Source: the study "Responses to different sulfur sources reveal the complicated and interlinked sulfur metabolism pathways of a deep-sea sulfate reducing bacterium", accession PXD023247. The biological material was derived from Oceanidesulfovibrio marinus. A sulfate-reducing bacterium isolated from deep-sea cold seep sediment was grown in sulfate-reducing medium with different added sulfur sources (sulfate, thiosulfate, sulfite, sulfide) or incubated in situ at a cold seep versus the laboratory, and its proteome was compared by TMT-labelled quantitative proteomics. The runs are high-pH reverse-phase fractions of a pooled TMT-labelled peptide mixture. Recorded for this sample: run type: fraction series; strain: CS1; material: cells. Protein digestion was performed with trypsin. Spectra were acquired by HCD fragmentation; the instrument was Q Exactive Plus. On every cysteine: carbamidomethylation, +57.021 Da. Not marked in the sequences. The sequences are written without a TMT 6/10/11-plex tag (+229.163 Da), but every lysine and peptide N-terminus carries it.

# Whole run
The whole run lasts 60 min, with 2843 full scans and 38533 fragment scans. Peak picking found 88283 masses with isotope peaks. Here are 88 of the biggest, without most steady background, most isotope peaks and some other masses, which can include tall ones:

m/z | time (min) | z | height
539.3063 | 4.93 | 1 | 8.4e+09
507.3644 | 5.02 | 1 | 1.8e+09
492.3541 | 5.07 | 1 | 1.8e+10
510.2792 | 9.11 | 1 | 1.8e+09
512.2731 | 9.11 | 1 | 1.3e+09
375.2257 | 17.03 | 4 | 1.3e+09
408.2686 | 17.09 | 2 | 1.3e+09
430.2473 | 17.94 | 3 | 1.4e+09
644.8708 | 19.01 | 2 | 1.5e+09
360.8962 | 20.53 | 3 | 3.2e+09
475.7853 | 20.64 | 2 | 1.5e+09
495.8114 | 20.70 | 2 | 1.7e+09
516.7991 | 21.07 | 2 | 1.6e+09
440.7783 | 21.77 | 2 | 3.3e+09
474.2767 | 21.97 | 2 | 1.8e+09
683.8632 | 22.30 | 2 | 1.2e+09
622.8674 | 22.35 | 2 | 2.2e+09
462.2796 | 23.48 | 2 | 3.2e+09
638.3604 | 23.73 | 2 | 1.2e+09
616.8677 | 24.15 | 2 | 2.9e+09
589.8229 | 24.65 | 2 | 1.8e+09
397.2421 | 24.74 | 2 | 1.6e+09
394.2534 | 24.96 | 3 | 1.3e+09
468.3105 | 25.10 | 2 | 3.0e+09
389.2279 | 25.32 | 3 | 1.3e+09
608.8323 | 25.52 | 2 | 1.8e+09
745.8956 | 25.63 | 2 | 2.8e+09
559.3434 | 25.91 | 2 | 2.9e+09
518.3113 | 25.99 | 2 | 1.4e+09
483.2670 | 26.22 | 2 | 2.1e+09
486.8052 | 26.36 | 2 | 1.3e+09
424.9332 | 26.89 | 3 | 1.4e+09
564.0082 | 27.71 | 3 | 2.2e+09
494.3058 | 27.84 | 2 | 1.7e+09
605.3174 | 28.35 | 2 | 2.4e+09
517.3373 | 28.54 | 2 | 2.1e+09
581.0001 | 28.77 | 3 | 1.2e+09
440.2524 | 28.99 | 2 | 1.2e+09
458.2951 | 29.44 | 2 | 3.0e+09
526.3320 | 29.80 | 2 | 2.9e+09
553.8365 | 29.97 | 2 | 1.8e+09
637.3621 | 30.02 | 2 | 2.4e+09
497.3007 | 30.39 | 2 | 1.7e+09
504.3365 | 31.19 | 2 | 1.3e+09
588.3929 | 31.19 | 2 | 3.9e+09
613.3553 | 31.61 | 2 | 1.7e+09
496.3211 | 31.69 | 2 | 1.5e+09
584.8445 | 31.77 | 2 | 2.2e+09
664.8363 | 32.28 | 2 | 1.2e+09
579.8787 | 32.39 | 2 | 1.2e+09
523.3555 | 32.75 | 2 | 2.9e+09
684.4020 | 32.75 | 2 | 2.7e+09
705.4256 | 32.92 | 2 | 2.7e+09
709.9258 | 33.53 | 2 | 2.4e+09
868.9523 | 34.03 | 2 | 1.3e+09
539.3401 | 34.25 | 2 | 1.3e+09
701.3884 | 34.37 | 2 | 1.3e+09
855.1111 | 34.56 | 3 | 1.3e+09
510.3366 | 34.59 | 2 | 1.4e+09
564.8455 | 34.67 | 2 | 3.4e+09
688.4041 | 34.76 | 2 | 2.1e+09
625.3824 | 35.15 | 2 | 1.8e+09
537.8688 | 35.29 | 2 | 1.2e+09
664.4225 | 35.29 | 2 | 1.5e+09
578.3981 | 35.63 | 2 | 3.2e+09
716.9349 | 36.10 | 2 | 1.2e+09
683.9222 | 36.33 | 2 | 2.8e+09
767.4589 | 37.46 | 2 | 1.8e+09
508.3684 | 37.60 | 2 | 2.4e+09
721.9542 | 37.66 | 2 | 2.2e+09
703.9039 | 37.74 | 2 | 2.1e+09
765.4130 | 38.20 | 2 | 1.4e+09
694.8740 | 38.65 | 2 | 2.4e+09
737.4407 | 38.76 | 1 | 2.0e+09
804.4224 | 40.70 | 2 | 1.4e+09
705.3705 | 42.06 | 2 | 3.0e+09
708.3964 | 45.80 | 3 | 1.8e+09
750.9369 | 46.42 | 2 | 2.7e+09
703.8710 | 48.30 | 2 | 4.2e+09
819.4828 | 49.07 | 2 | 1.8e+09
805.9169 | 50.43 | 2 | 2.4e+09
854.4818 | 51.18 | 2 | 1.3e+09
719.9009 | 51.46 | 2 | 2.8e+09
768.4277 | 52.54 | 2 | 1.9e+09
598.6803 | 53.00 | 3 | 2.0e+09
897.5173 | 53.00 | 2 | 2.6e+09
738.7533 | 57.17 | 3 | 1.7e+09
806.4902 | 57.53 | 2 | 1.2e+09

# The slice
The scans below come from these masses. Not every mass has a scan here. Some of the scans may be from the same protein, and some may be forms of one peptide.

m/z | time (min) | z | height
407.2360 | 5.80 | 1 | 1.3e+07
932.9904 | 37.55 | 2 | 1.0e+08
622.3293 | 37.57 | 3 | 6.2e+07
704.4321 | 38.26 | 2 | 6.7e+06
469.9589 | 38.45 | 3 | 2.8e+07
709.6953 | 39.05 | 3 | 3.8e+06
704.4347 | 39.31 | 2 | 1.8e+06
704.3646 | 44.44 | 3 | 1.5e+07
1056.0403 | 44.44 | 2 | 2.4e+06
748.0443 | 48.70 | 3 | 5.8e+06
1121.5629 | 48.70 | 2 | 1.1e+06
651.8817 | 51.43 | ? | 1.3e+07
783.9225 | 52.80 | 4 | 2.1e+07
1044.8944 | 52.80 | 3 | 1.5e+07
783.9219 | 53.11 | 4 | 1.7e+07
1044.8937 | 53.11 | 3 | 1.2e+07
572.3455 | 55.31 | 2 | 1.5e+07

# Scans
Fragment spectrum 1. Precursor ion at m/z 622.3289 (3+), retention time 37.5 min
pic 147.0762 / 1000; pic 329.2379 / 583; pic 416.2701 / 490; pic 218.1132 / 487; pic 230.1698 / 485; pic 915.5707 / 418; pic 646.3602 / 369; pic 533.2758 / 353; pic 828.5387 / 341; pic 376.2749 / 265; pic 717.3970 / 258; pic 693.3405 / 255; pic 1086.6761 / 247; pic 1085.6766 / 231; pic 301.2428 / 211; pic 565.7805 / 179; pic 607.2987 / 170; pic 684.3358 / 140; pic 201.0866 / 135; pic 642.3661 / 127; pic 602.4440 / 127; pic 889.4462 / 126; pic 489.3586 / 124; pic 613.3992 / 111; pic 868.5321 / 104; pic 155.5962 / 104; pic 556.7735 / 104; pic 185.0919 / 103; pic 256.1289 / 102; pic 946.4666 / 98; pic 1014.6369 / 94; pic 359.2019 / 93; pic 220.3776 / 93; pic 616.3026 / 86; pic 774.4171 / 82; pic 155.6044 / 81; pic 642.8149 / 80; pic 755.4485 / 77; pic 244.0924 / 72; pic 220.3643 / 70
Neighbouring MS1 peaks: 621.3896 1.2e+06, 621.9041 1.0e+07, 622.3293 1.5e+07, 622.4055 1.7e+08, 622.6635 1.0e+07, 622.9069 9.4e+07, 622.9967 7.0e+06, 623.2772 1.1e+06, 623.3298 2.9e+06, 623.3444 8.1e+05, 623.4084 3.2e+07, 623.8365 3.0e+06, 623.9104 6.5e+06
Assignment: TSDIAGDGTTTATILAQ
ID confidence: very strong
Protein: Chaperonin GroEL (groL, A0A6P1ZMB9)
Fragment assignments: 147.0762 -> y1; 201.0866 -> y2-NH3; 218.1132 -> y2; 230.1698 -> intact tag; 244.0924 -> int AGD; 533.2758 -> b3; 646.3602 -> b4; 717.3970 -> b5; 774.4171 -> b6; 889.4462 -> b7; 946.4666 -> b8

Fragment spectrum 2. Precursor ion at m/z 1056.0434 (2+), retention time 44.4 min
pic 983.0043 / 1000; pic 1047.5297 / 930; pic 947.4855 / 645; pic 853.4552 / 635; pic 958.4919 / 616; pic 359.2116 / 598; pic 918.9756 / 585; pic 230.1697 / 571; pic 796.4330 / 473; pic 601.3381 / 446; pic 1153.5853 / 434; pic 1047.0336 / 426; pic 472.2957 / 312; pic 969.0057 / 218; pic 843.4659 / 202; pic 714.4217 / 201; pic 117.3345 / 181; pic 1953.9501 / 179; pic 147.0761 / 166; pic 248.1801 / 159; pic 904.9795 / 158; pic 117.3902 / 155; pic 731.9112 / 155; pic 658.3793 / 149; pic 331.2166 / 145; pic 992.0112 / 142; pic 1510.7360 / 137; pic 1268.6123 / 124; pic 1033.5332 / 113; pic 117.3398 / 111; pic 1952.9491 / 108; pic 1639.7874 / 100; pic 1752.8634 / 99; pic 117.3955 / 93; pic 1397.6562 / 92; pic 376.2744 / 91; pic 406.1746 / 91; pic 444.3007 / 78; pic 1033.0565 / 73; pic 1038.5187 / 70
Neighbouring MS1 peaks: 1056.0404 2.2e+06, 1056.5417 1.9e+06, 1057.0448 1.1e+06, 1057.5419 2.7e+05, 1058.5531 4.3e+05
Assignment: EIELEDKFENMGAQ
ID confidence: very strong
Protein: Chaperonin GroEL (groL, A0A6P1ZMB9)
Fragment assignments: 147.0761 -> y1; 230.1697 -> intact tag; 331.2166 -> a1; 359.2116 -> b1; 406.1746 -> y4; 444.3007 -> a2; 472.2957 -> b2; 601.3381 -> b3; 658.3793 -> b7 2+; 714.4217 -> b4; 731.9112 -> b8 2+; 796.4330 -> b9 2+; 843.4659 -> b5; 853.4552 -> b10 2+; 918.9756 -> b11 2+; 947.4855 -> b12 2+; 958.4919 -> b6; 983.0043 -> b13 2+; 1047.0336 -> parent-H2O 2+; 1047.5297 -> parent-NH3 2+; 1153.5853 -> y8; 1268.6123 -> y9; 1397.6562 -> y10; 1510.7360 -> y11; 1639.7874 -> y12; 1752.8634 -> y13

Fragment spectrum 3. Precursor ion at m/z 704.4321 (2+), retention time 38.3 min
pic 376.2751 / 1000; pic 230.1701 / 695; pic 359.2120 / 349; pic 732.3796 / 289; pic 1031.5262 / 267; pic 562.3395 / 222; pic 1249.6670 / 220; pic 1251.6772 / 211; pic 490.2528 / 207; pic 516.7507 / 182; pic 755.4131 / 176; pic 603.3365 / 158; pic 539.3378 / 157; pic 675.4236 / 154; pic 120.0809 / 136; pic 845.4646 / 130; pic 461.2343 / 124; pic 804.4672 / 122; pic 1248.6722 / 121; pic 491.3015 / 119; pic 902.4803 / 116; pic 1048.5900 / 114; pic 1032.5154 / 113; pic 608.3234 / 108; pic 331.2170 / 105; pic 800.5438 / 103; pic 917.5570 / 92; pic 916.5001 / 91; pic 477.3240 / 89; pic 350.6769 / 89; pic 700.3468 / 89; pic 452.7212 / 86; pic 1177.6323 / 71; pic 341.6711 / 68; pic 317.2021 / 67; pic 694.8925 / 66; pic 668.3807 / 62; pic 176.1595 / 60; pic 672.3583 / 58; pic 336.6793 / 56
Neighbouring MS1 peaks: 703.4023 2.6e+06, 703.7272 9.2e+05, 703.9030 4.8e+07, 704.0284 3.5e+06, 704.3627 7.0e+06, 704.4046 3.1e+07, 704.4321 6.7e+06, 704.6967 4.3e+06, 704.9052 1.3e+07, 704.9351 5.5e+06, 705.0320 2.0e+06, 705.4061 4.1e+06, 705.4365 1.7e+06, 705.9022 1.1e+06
Assignment: SFGSPIITK
ID confidence: very strong
Protein: Chaperonin GroEL (groL, A0A6P1ZMB9)
Fragment assignments: 120.0809 -> imm. F; 230.1701 -> intact tag; 317.2021 -> b1; 376.2751 -> y1; 477.3240 -> y2; 608.3234 -> b4; 800.5438 -> y5
Another precursor seems to contribute: EMLEIADK, charge 2, m/z 703.90; its peaks: 490.2528 -> b2; 491.3015 -> y2; 562.3395 -> y3; 603.3365 -> b3; 675.4236 -> y4; 732.3796 -> b4; 804.4672 -> y5; 845.4646 -> b5; 916.5001 -> b6; 1031.5262 -> b7; 1048.5900 -> y7

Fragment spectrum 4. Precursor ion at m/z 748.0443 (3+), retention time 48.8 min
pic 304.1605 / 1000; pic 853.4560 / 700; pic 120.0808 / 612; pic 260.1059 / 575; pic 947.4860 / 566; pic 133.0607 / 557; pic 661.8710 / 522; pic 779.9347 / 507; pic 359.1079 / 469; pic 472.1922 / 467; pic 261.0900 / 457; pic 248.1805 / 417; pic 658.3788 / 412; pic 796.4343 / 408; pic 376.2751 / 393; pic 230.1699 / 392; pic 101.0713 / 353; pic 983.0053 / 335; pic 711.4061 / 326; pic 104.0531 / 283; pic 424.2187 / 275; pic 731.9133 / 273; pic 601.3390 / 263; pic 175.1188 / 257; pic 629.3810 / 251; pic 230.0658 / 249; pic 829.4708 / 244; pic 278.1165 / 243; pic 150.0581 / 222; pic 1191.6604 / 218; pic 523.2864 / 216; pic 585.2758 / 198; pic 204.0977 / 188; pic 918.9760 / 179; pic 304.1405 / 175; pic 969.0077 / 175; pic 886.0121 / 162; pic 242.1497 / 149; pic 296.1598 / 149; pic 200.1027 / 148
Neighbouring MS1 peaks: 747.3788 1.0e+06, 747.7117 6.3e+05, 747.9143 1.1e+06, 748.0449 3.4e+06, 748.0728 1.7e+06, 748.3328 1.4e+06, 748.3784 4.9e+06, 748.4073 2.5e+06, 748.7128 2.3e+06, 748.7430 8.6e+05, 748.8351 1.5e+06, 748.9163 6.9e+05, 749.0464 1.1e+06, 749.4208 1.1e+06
Against scan 2, this peptide measures about 131.04 Da heavier. The peaks in common include that scan's b3, b7 2+, b8 2+, b9 2+, b10 2+, b11 2+, b12 2+ and b13 2+. Moved by the same mass: that scan's y1 to 278.1165 (y2 here).
Assignment: EIELEDKFENMGAQM
ID confidence: very strong
Protein: Chaperonin GroEL (groL, A0A6P1ZMB9)
Fragment assignments: 101.0713 -> imm. Q; 104.0531 -> imm. M; 120.0808 -> imm. F; 150.0581 -> y1; 230.1699 -> intact tag; 260.1059 -> y2-H2O; 261.0900 -> y2-NH3; 278.1165 -> y2; 601.3390 -> b3; 658.3788 -> b7 2+; 731.9133 -> b8 2+; 796.4343 -> b9 2+; 853.4560 -> b10 2+; 918.9760 -> b11 2+; 947.4860 -> b12 2+; 983.0053 -> b13 2+

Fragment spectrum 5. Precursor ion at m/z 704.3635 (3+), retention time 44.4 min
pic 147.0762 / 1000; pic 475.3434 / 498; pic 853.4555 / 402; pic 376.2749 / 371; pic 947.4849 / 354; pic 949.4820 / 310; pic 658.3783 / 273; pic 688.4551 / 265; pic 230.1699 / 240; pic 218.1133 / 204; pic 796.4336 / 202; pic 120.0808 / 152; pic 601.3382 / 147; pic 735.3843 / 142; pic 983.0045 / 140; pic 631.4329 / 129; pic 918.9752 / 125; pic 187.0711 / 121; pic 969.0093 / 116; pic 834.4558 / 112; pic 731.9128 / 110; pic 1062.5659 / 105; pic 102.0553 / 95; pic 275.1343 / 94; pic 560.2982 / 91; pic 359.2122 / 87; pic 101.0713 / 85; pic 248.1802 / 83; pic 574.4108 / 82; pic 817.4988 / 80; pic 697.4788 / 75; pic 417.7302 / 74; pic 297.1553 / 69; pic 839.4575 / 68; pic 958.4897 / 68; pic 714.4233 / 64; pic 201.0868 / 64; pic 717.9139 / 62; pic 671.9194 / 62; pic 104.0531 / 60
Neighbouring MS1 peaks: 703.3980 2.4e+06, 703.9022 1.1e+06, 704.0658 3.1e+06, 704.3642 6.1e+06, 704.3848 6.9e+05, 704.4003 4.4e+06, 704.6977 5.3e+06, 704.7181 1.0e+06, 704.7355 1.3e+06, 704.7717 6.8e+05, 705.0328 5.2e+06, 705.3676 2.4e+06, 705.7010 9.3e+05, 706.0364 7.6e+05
Same neutral mass as scan 2, in a different charge state and at about the same time. The peaks in common include scan 2's b7 2+, b8 2+, b9 2+, b10 2+, b11 2+, b12 2+, b13 2+ and y1.
Assignment: EIELEDKFENMGAQ
ID confidence: very strong
Protein: Chaperonin GroEL (groL, A0A6P1ZMB9)
Fragment assignments: 101.0713 -> imm. Q; 102.0553 -> imm. E; 104.0531 -> imm. M; 120.0808 -> imm. F; 147.0762 -> y1; 201.0868 -> y2-NH3; 218.1133 -> y2; 230.1699 -> intact tag; 275.1343 -> y3; 359.2122 -> b1; 601.3382 -> b3; 658.3783 -> b7 2+; 714.4233 -> b4; 731.9128 -> b8 2+; 796.4336 -> b9 2+; 853.4555 -> b10 2+; 918.9752 -> b11 2+; 947.4849 -> b12 2+; 958.4897 -> b6; 983.0045 -> b13 2+

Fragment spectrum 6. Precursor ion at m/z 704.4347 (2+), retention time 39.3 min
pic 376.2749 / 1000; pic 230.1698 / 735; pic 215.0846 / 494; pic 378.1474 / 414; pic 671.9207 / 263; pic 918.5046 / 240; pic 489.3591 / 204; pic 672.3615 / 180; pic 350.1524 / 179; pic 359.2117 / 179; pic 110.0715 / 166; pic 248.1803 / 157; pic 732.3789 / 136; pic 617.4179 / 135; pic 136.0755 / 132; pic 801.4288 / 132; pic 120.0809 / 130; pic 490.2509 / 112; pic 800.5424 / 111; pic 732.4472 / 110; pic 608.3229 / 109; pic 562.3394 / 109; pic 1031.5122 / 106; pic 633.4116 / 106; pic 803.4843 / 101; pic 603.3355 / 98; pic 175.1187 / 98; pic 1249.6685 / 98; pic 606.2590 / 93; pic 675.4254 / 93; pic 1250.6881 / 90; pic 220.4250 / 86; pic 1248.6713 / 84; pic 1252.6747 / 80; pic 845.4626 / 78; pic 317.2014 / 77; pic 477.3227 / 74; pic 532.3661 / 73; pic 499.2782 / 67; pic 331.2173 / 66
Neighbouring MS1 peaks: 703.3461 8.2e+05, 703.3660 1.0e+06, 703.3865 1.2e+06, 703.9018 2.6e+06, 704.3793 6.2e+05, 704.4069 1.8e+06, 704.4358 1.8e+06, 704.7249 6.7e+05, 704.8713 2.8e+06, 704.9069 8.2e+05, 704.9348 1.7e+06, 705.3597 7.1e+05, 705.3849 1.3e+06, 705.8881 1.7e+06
The same precursor as scan 3. Recurring here: that scan's b1, b4, y1, y2 and y5.
Assignment: SFGSPIITK
ID confidence: very strong
Protein: Chaperonin GroEL (groL, A0A6P1ZMB9)
Fragment assignments: 120.0809 -> imm. F; 230.1698 -> intact tag; 317.2014 -> b1; 376.2749 -> y1; 477.3227 -> y2; 608.3229 -> b4; 800.5424 -> y5
Another precursor seems to contribute: EMLEIADK, charge 2, m/z 703.90; its peaks: 490.2509 -> b2; 562.3394 -> y3; 603.3355 -> b3; 675.4254 -> y4; 732.3789 -> b4; 845.4626 -> b5

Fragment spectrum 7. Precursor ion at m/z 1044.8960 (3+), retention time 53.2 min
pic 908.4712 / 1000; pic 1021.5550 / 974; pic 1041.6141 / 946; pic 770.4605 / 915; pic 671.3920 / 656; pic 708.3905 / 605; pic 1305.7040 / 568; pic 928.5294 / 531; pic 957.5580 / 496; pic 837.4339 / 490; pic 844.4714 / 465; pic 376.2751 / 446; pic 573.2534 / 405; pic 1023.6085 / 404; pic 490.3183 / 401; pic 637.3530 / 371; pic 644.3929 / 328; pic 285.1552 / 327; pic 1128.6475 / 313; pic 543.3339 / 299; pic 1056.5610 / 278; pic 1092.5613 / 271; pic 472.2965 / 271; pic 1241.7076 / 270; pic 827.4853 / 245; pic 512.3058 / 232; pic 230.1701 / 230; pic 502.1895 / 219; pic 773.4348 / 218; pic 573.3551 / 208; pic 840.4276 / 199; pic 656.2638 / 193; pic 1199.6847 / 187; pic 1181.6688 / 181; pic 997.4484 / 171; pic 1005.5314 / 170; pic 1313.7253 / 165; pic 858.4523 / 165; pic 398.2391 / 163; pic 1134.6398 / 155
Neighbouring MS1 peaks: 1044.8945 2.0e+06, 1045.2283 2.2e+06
Assignment: EIAQVGTISANNDATIGNIIAEAM[Oxidation]NK
ID confidence: very strong
Protein: Chaperonin GroEL (groL, A0A6P1ZMB9)
Fragment assignments: 230.1701 -> intact tag; 285.1552 -> int QVG; 376.2751 -> y1; 398.2391 -> int IGNI; 472.2965 -> b2; 490.3183 -> y2; 543.3339 -> b3; 573.3551 -> y3-CH4SO; 637.3530 -> y3; 644.3929 -> y4-CH4SO; 671.3920 -> b4; 708.3905 -> y4; 770.4605 -> b5; 773.4348 -> y5-CH4SO; 827.4853 -> b6; 837.4339 -> y5; 844.4714 -> y6-CH4SO; 908.4712 -> y6; 928.5294 -> b7; 957.5580 -> y7-CH4SO; 1021.5550 -> y7; 1023.6085 -> b8-H2O; 1041.6141 -> b8; 1128.6475 -> b9; 1134.6398 -> y8; 1181.6688 -> b10-H2O; 1199.6847 -> b10; 1241.7076 -> y10-CH4SO; 1305.7040 -> y10; 1313.7253 -> b11

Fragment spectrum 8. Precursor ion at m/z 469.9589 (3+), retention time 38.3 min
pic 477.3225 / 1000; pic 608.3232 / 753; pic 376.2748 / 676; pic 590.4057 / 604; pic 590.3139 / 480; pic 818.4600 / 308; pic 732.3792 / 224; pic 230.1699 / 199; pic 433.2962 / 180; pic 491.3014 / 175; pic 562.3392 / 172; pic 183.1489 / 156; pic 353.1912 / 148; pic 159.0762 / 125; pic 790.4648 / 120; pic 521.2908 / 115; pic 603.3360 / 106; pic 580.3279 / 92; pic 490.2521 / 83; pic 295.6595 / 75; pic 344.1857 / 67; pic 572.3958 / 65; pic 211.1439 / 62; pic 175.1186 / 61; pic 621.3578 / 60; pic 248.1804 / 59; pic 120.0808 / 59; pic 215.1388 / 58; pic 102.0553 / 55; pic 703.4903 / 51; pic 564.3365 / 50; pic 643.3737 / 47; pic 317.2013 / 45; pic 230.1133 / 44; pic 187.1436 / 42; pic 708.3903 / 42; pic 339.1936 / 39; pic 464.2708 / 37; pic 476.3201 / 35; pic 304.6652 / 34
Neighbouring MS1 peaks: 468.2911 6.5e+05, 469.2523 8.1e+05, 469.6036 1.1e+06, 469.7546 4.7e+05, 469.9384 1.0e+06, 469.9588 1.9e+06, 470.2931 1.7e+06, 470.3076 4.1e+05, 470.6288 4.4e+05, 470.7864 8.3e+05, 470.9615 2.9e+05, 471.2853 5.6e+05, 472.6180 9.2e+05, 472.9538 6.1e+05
The same neutral mass as scan 6, at another charge. Shared peaks include that scan's b1, b4, y1 and y2.
Assignment: SFGSPIITK
ID confidence: very strong
Protein: Chaperonin GroEL (groL, A0A6P1ZMB9)
Fragment assignments: 120.0808 -> imm. F; 183.1489 -> int PI-CO; 187.1436 -> int IT-CO; 211.1439 -> int PI; 215.1388 -> int IT; 230.1699 -> intact tag; 317.2013 -> b1; 376.2748 -> y1; 464.2708 -> b2; 477.3225 -> y2; 521.2908 -> b3; 572.3958 -> y3-H2O; 580.3279 -> a4; 590.3139 -> b4-H2O; 590.4057 -> y3; 608.3232 -> b4; 703.4903 -> y4; 790.4648 -> a6; 818.4600 -> b6

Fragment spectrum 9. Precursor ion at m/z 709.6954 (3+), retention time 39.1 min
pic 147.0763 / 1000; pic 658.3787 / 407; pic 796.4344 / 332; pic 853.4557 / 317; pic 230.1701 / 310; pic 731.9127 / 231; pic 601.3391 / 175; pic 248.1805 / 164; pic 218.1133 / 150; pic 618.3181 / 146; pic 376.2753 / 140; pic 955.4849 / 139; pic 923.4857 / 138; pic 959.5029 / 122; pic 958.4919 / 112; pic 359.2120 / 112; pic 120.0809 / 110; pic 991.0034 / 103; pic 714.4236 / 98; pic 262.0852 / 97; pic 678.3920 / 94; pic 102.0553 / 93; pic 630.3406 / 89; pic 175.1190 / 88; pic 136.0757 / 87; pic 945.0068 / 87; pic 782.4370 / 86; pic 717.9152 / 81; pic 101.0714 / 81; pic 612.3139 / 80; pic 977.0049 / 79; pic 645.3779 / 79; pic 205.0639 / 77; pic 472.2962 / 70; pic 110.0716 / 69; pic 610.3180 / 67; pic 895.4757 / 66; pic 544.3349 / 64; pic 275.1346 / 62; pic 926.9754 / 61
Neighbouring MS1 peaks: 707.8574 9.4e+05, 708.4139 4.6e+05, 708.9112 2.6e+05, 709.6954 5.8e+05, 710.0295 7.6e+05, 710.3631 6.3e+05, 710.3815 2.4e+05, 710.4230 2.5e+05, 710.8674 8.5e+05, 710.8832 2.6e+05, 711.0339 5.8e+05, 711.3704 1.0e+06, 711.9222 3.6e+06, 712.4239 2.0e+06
Compared with scan 2, this peptide measures about 15.99 Da heavier. Shared peaks include scan 2's b3, b4, b6, b7 2+, b8 2+, b9 2+, b10 2+ and y1. Shifted by that mass, divided by the ion's charge: scan 2's b11 2+ to 926.9754, b12 2+ to 955.4849, b13 2+ to 991.0034.
Assignment: EIELEDKFENM[Oxidation]GAQ
ID confidence: very strong
Protein: Chaperonin GroEL (groL, A0A6P1ZMB9)
Fragment assignments: 101.0714 -> imm. Q; 102.0553 -> imm. E; 120.0809 -> imm. F; 147.0763 -> y1; 205.0639 -> int M[Oxidation]G; 218.1133 -> y2; 230.1701 -> intact tag; 262.0852 -> int NM[Oxidation]; 275.1346 -> y3; 359.2120 -> b1; 472.2962 -> b2; 601.3391 -> b3; 658.3787 -> b7 2+; 714.4236 -> b4; 731.9127 -> b8 2+; 796.4344 -> b9 2+; 853.4557 -> b10 2+; 926.9754 -> b11 2+; 955.4849 -> b12 2+; 958.4919 -> b6; 959.5029 -> b6 isotope; 991.0034 -> b13 2+

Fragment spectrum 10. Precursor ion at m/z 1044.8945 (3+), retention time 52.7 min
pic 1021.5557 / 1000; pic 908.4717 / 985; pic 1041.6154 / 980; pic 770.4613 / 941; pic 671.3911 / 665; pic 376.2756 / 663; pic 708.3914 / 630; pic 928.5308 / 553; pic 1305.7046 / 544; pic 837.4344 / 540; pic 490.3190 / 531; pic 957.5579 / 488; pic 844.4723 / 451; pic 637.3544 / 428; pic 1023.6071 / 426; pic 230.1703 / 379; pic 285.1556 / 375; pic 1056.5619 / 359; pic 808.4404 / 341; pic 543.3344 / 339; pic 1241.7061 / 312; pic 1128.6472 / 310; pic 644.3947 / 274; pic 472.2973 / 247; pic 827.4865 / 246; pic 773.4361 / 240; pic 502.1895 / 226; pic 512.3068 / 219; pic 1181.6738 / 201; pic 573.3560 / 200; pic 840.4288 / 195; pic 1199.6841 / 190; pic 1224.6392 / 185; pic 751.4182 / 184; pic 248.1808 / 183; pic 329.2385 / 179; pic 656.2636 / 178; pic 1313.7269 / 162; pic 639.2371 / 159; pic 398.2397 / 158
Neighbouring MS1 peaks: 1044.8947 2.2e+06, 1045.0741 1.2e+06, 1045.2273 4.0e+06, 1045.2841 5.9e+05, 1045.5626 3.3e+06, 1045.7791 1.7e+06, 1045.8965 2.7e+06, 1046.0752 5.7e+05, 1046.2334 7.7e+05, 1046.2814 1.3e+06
Same precursor as scan 7. Recurring here: that scan's y1, y2, y3, y4, y5, y6, y7 and y10.
Assignment: EIAQVGTISANNDATIGNIIAEAM[Oxidation]NK
ID confidence: very strong
Protein: Chaperonin GroEL (groL, A0A6P1ZMB9)
Fragment assignments: 230.1703 -> intact tag; 285.1556 -> int QVG; 376.2756 -> y1; 398.2397 -> int IGNI; 472.2973 -> b2; 490.3190 -> y2; 543.3344 -> b3; 573.3560 -> y3-CH4SO; 637.3544 -> y3; 644.3947 -> y4-CH4SO; 671.3911 -> b4; 708.3914 -> y4; 751.4182 -> y12-H2O 2+; 770.4613 -> b5; 773.4361 -> y5-CH4SO; 827.4865 -> b6; 837.4344 -> y5; 844.4723 -> y6-CH4SO; 908.4717 -> y6; 928.5308 -> b7; 957.5579 -> y7-CH4SO; 1021.5557 -> y7; 1023.6071 -> b8-H2O; 1041.6154 -> b8; 1128.6472 -> b9; 1181.6738 -> b10-H2O; 1199.6841 -> b10; 1241.7061 -> y10-CH4SO; 1305.7046 -> y10; 1313.7269 -> b11

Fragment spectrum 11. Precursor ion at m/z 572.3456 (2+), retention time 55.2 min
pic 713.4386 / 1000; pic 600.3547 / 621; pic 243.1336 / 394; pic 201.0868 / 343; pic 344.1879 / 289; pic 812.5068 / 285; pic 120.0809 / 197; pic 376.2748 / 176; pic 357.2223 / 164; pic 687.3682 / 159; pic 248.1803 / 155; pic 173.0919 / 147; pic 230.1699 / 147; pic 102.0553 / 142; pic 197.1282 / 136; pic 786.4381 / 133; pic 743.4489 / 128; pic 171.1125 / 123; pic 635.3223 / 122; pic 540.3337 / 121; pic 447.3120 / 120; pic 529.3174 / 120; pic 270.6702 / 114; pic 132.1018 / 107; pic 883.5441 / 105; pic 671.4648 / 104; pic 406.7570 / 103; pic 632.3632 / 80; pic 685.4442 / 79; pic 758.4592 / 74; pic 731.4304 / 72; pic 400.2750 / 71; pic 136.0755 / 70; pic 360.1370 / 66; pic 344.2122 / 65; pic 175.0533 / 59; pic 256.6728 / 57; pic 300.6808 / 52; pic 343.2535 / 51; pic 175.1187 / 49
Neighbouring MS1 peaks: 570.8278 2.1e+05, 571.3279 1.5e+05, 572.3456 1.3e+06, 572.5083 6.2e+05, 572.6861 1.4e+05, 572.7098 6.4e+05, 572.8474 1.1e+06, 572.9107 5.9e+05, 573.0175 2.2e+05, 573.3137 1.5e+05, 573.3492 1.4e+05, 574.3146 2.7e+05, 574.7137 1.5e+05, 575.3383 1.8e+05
Assignment: AVEAIVAEL
ID confidence: very strong
Protein: Chaperonin GroEL (groL, A0A6P1ZMB9)
Fragment assignments: 102.0553 -> imm. E; 132.1018 -> y1; 171.1125 -> int VA; 173.0919 -> int EA-CO; 201.0868 -> int EA; 230.1699 -> intact tag; 243.1336 -> y2-H2O; 400.2750 -> b2; 529.3174 -> b3; 600.3547 -> b4; 685.4442 -> a5; 713.4386 -> b5; 812.5068 -> b6; 883.5441 -> b7

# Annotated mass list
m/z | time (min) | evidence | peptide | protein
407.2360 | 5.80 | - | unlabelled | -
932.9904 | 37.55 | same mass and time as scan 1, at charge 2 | TSDIAGDGTTTATILAQ | groL
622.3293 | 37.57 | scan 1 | TSDIAGDGTTTATILAQ | groL
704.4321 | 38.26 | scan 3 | SFGSPIITK | groL
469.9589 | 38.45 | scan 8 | SFGSPIITK | groL
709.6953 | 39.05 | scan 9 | EIELEDKFENM[Oxidation]GAQ | groL
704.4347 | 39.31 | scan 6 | SFGSPIITK | groL
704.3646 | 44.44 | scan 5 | EIELEDKFENMGAQ | groL
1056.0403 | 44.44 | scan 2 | EIELEDKFENMGAQ | groL
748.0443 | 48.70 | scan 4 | EIELEDKFENMGAQM | groL
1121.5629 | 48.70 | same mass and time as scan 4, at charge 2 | EIELEDKFENMGAQM | groL
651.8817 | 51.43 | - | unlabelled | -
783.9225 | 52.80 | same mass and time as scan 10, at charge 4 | EIAQVGTISANNDATIGNIIAEAM[Oxidation]NK | groL
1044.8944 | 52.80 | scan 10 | EIAQVGTISANNDATIGNIIAEAM[Oxidation]NK | groL
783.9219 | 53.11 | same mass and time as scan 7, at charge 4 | EIAQVGTISANNDATIGNIIAEAM[Oxidation]NK | groL
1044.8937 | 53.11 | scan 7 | EIAQVGTISANNDATIGNIIAEAM[Oxidation]NK | groL
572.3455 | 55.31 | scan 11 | AVEAIVAEL | groL

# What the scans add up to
- Scans 1, 2, 3, 4, 5, 6, 7, 8, 9, 10 and 11: 6 peptides of Chaperonin GroEL (groL, A0A6P1ZMB9). These scans cover residues 42-50, 58-72, 80-96, 122-130 and 142-167 of its 548 residues.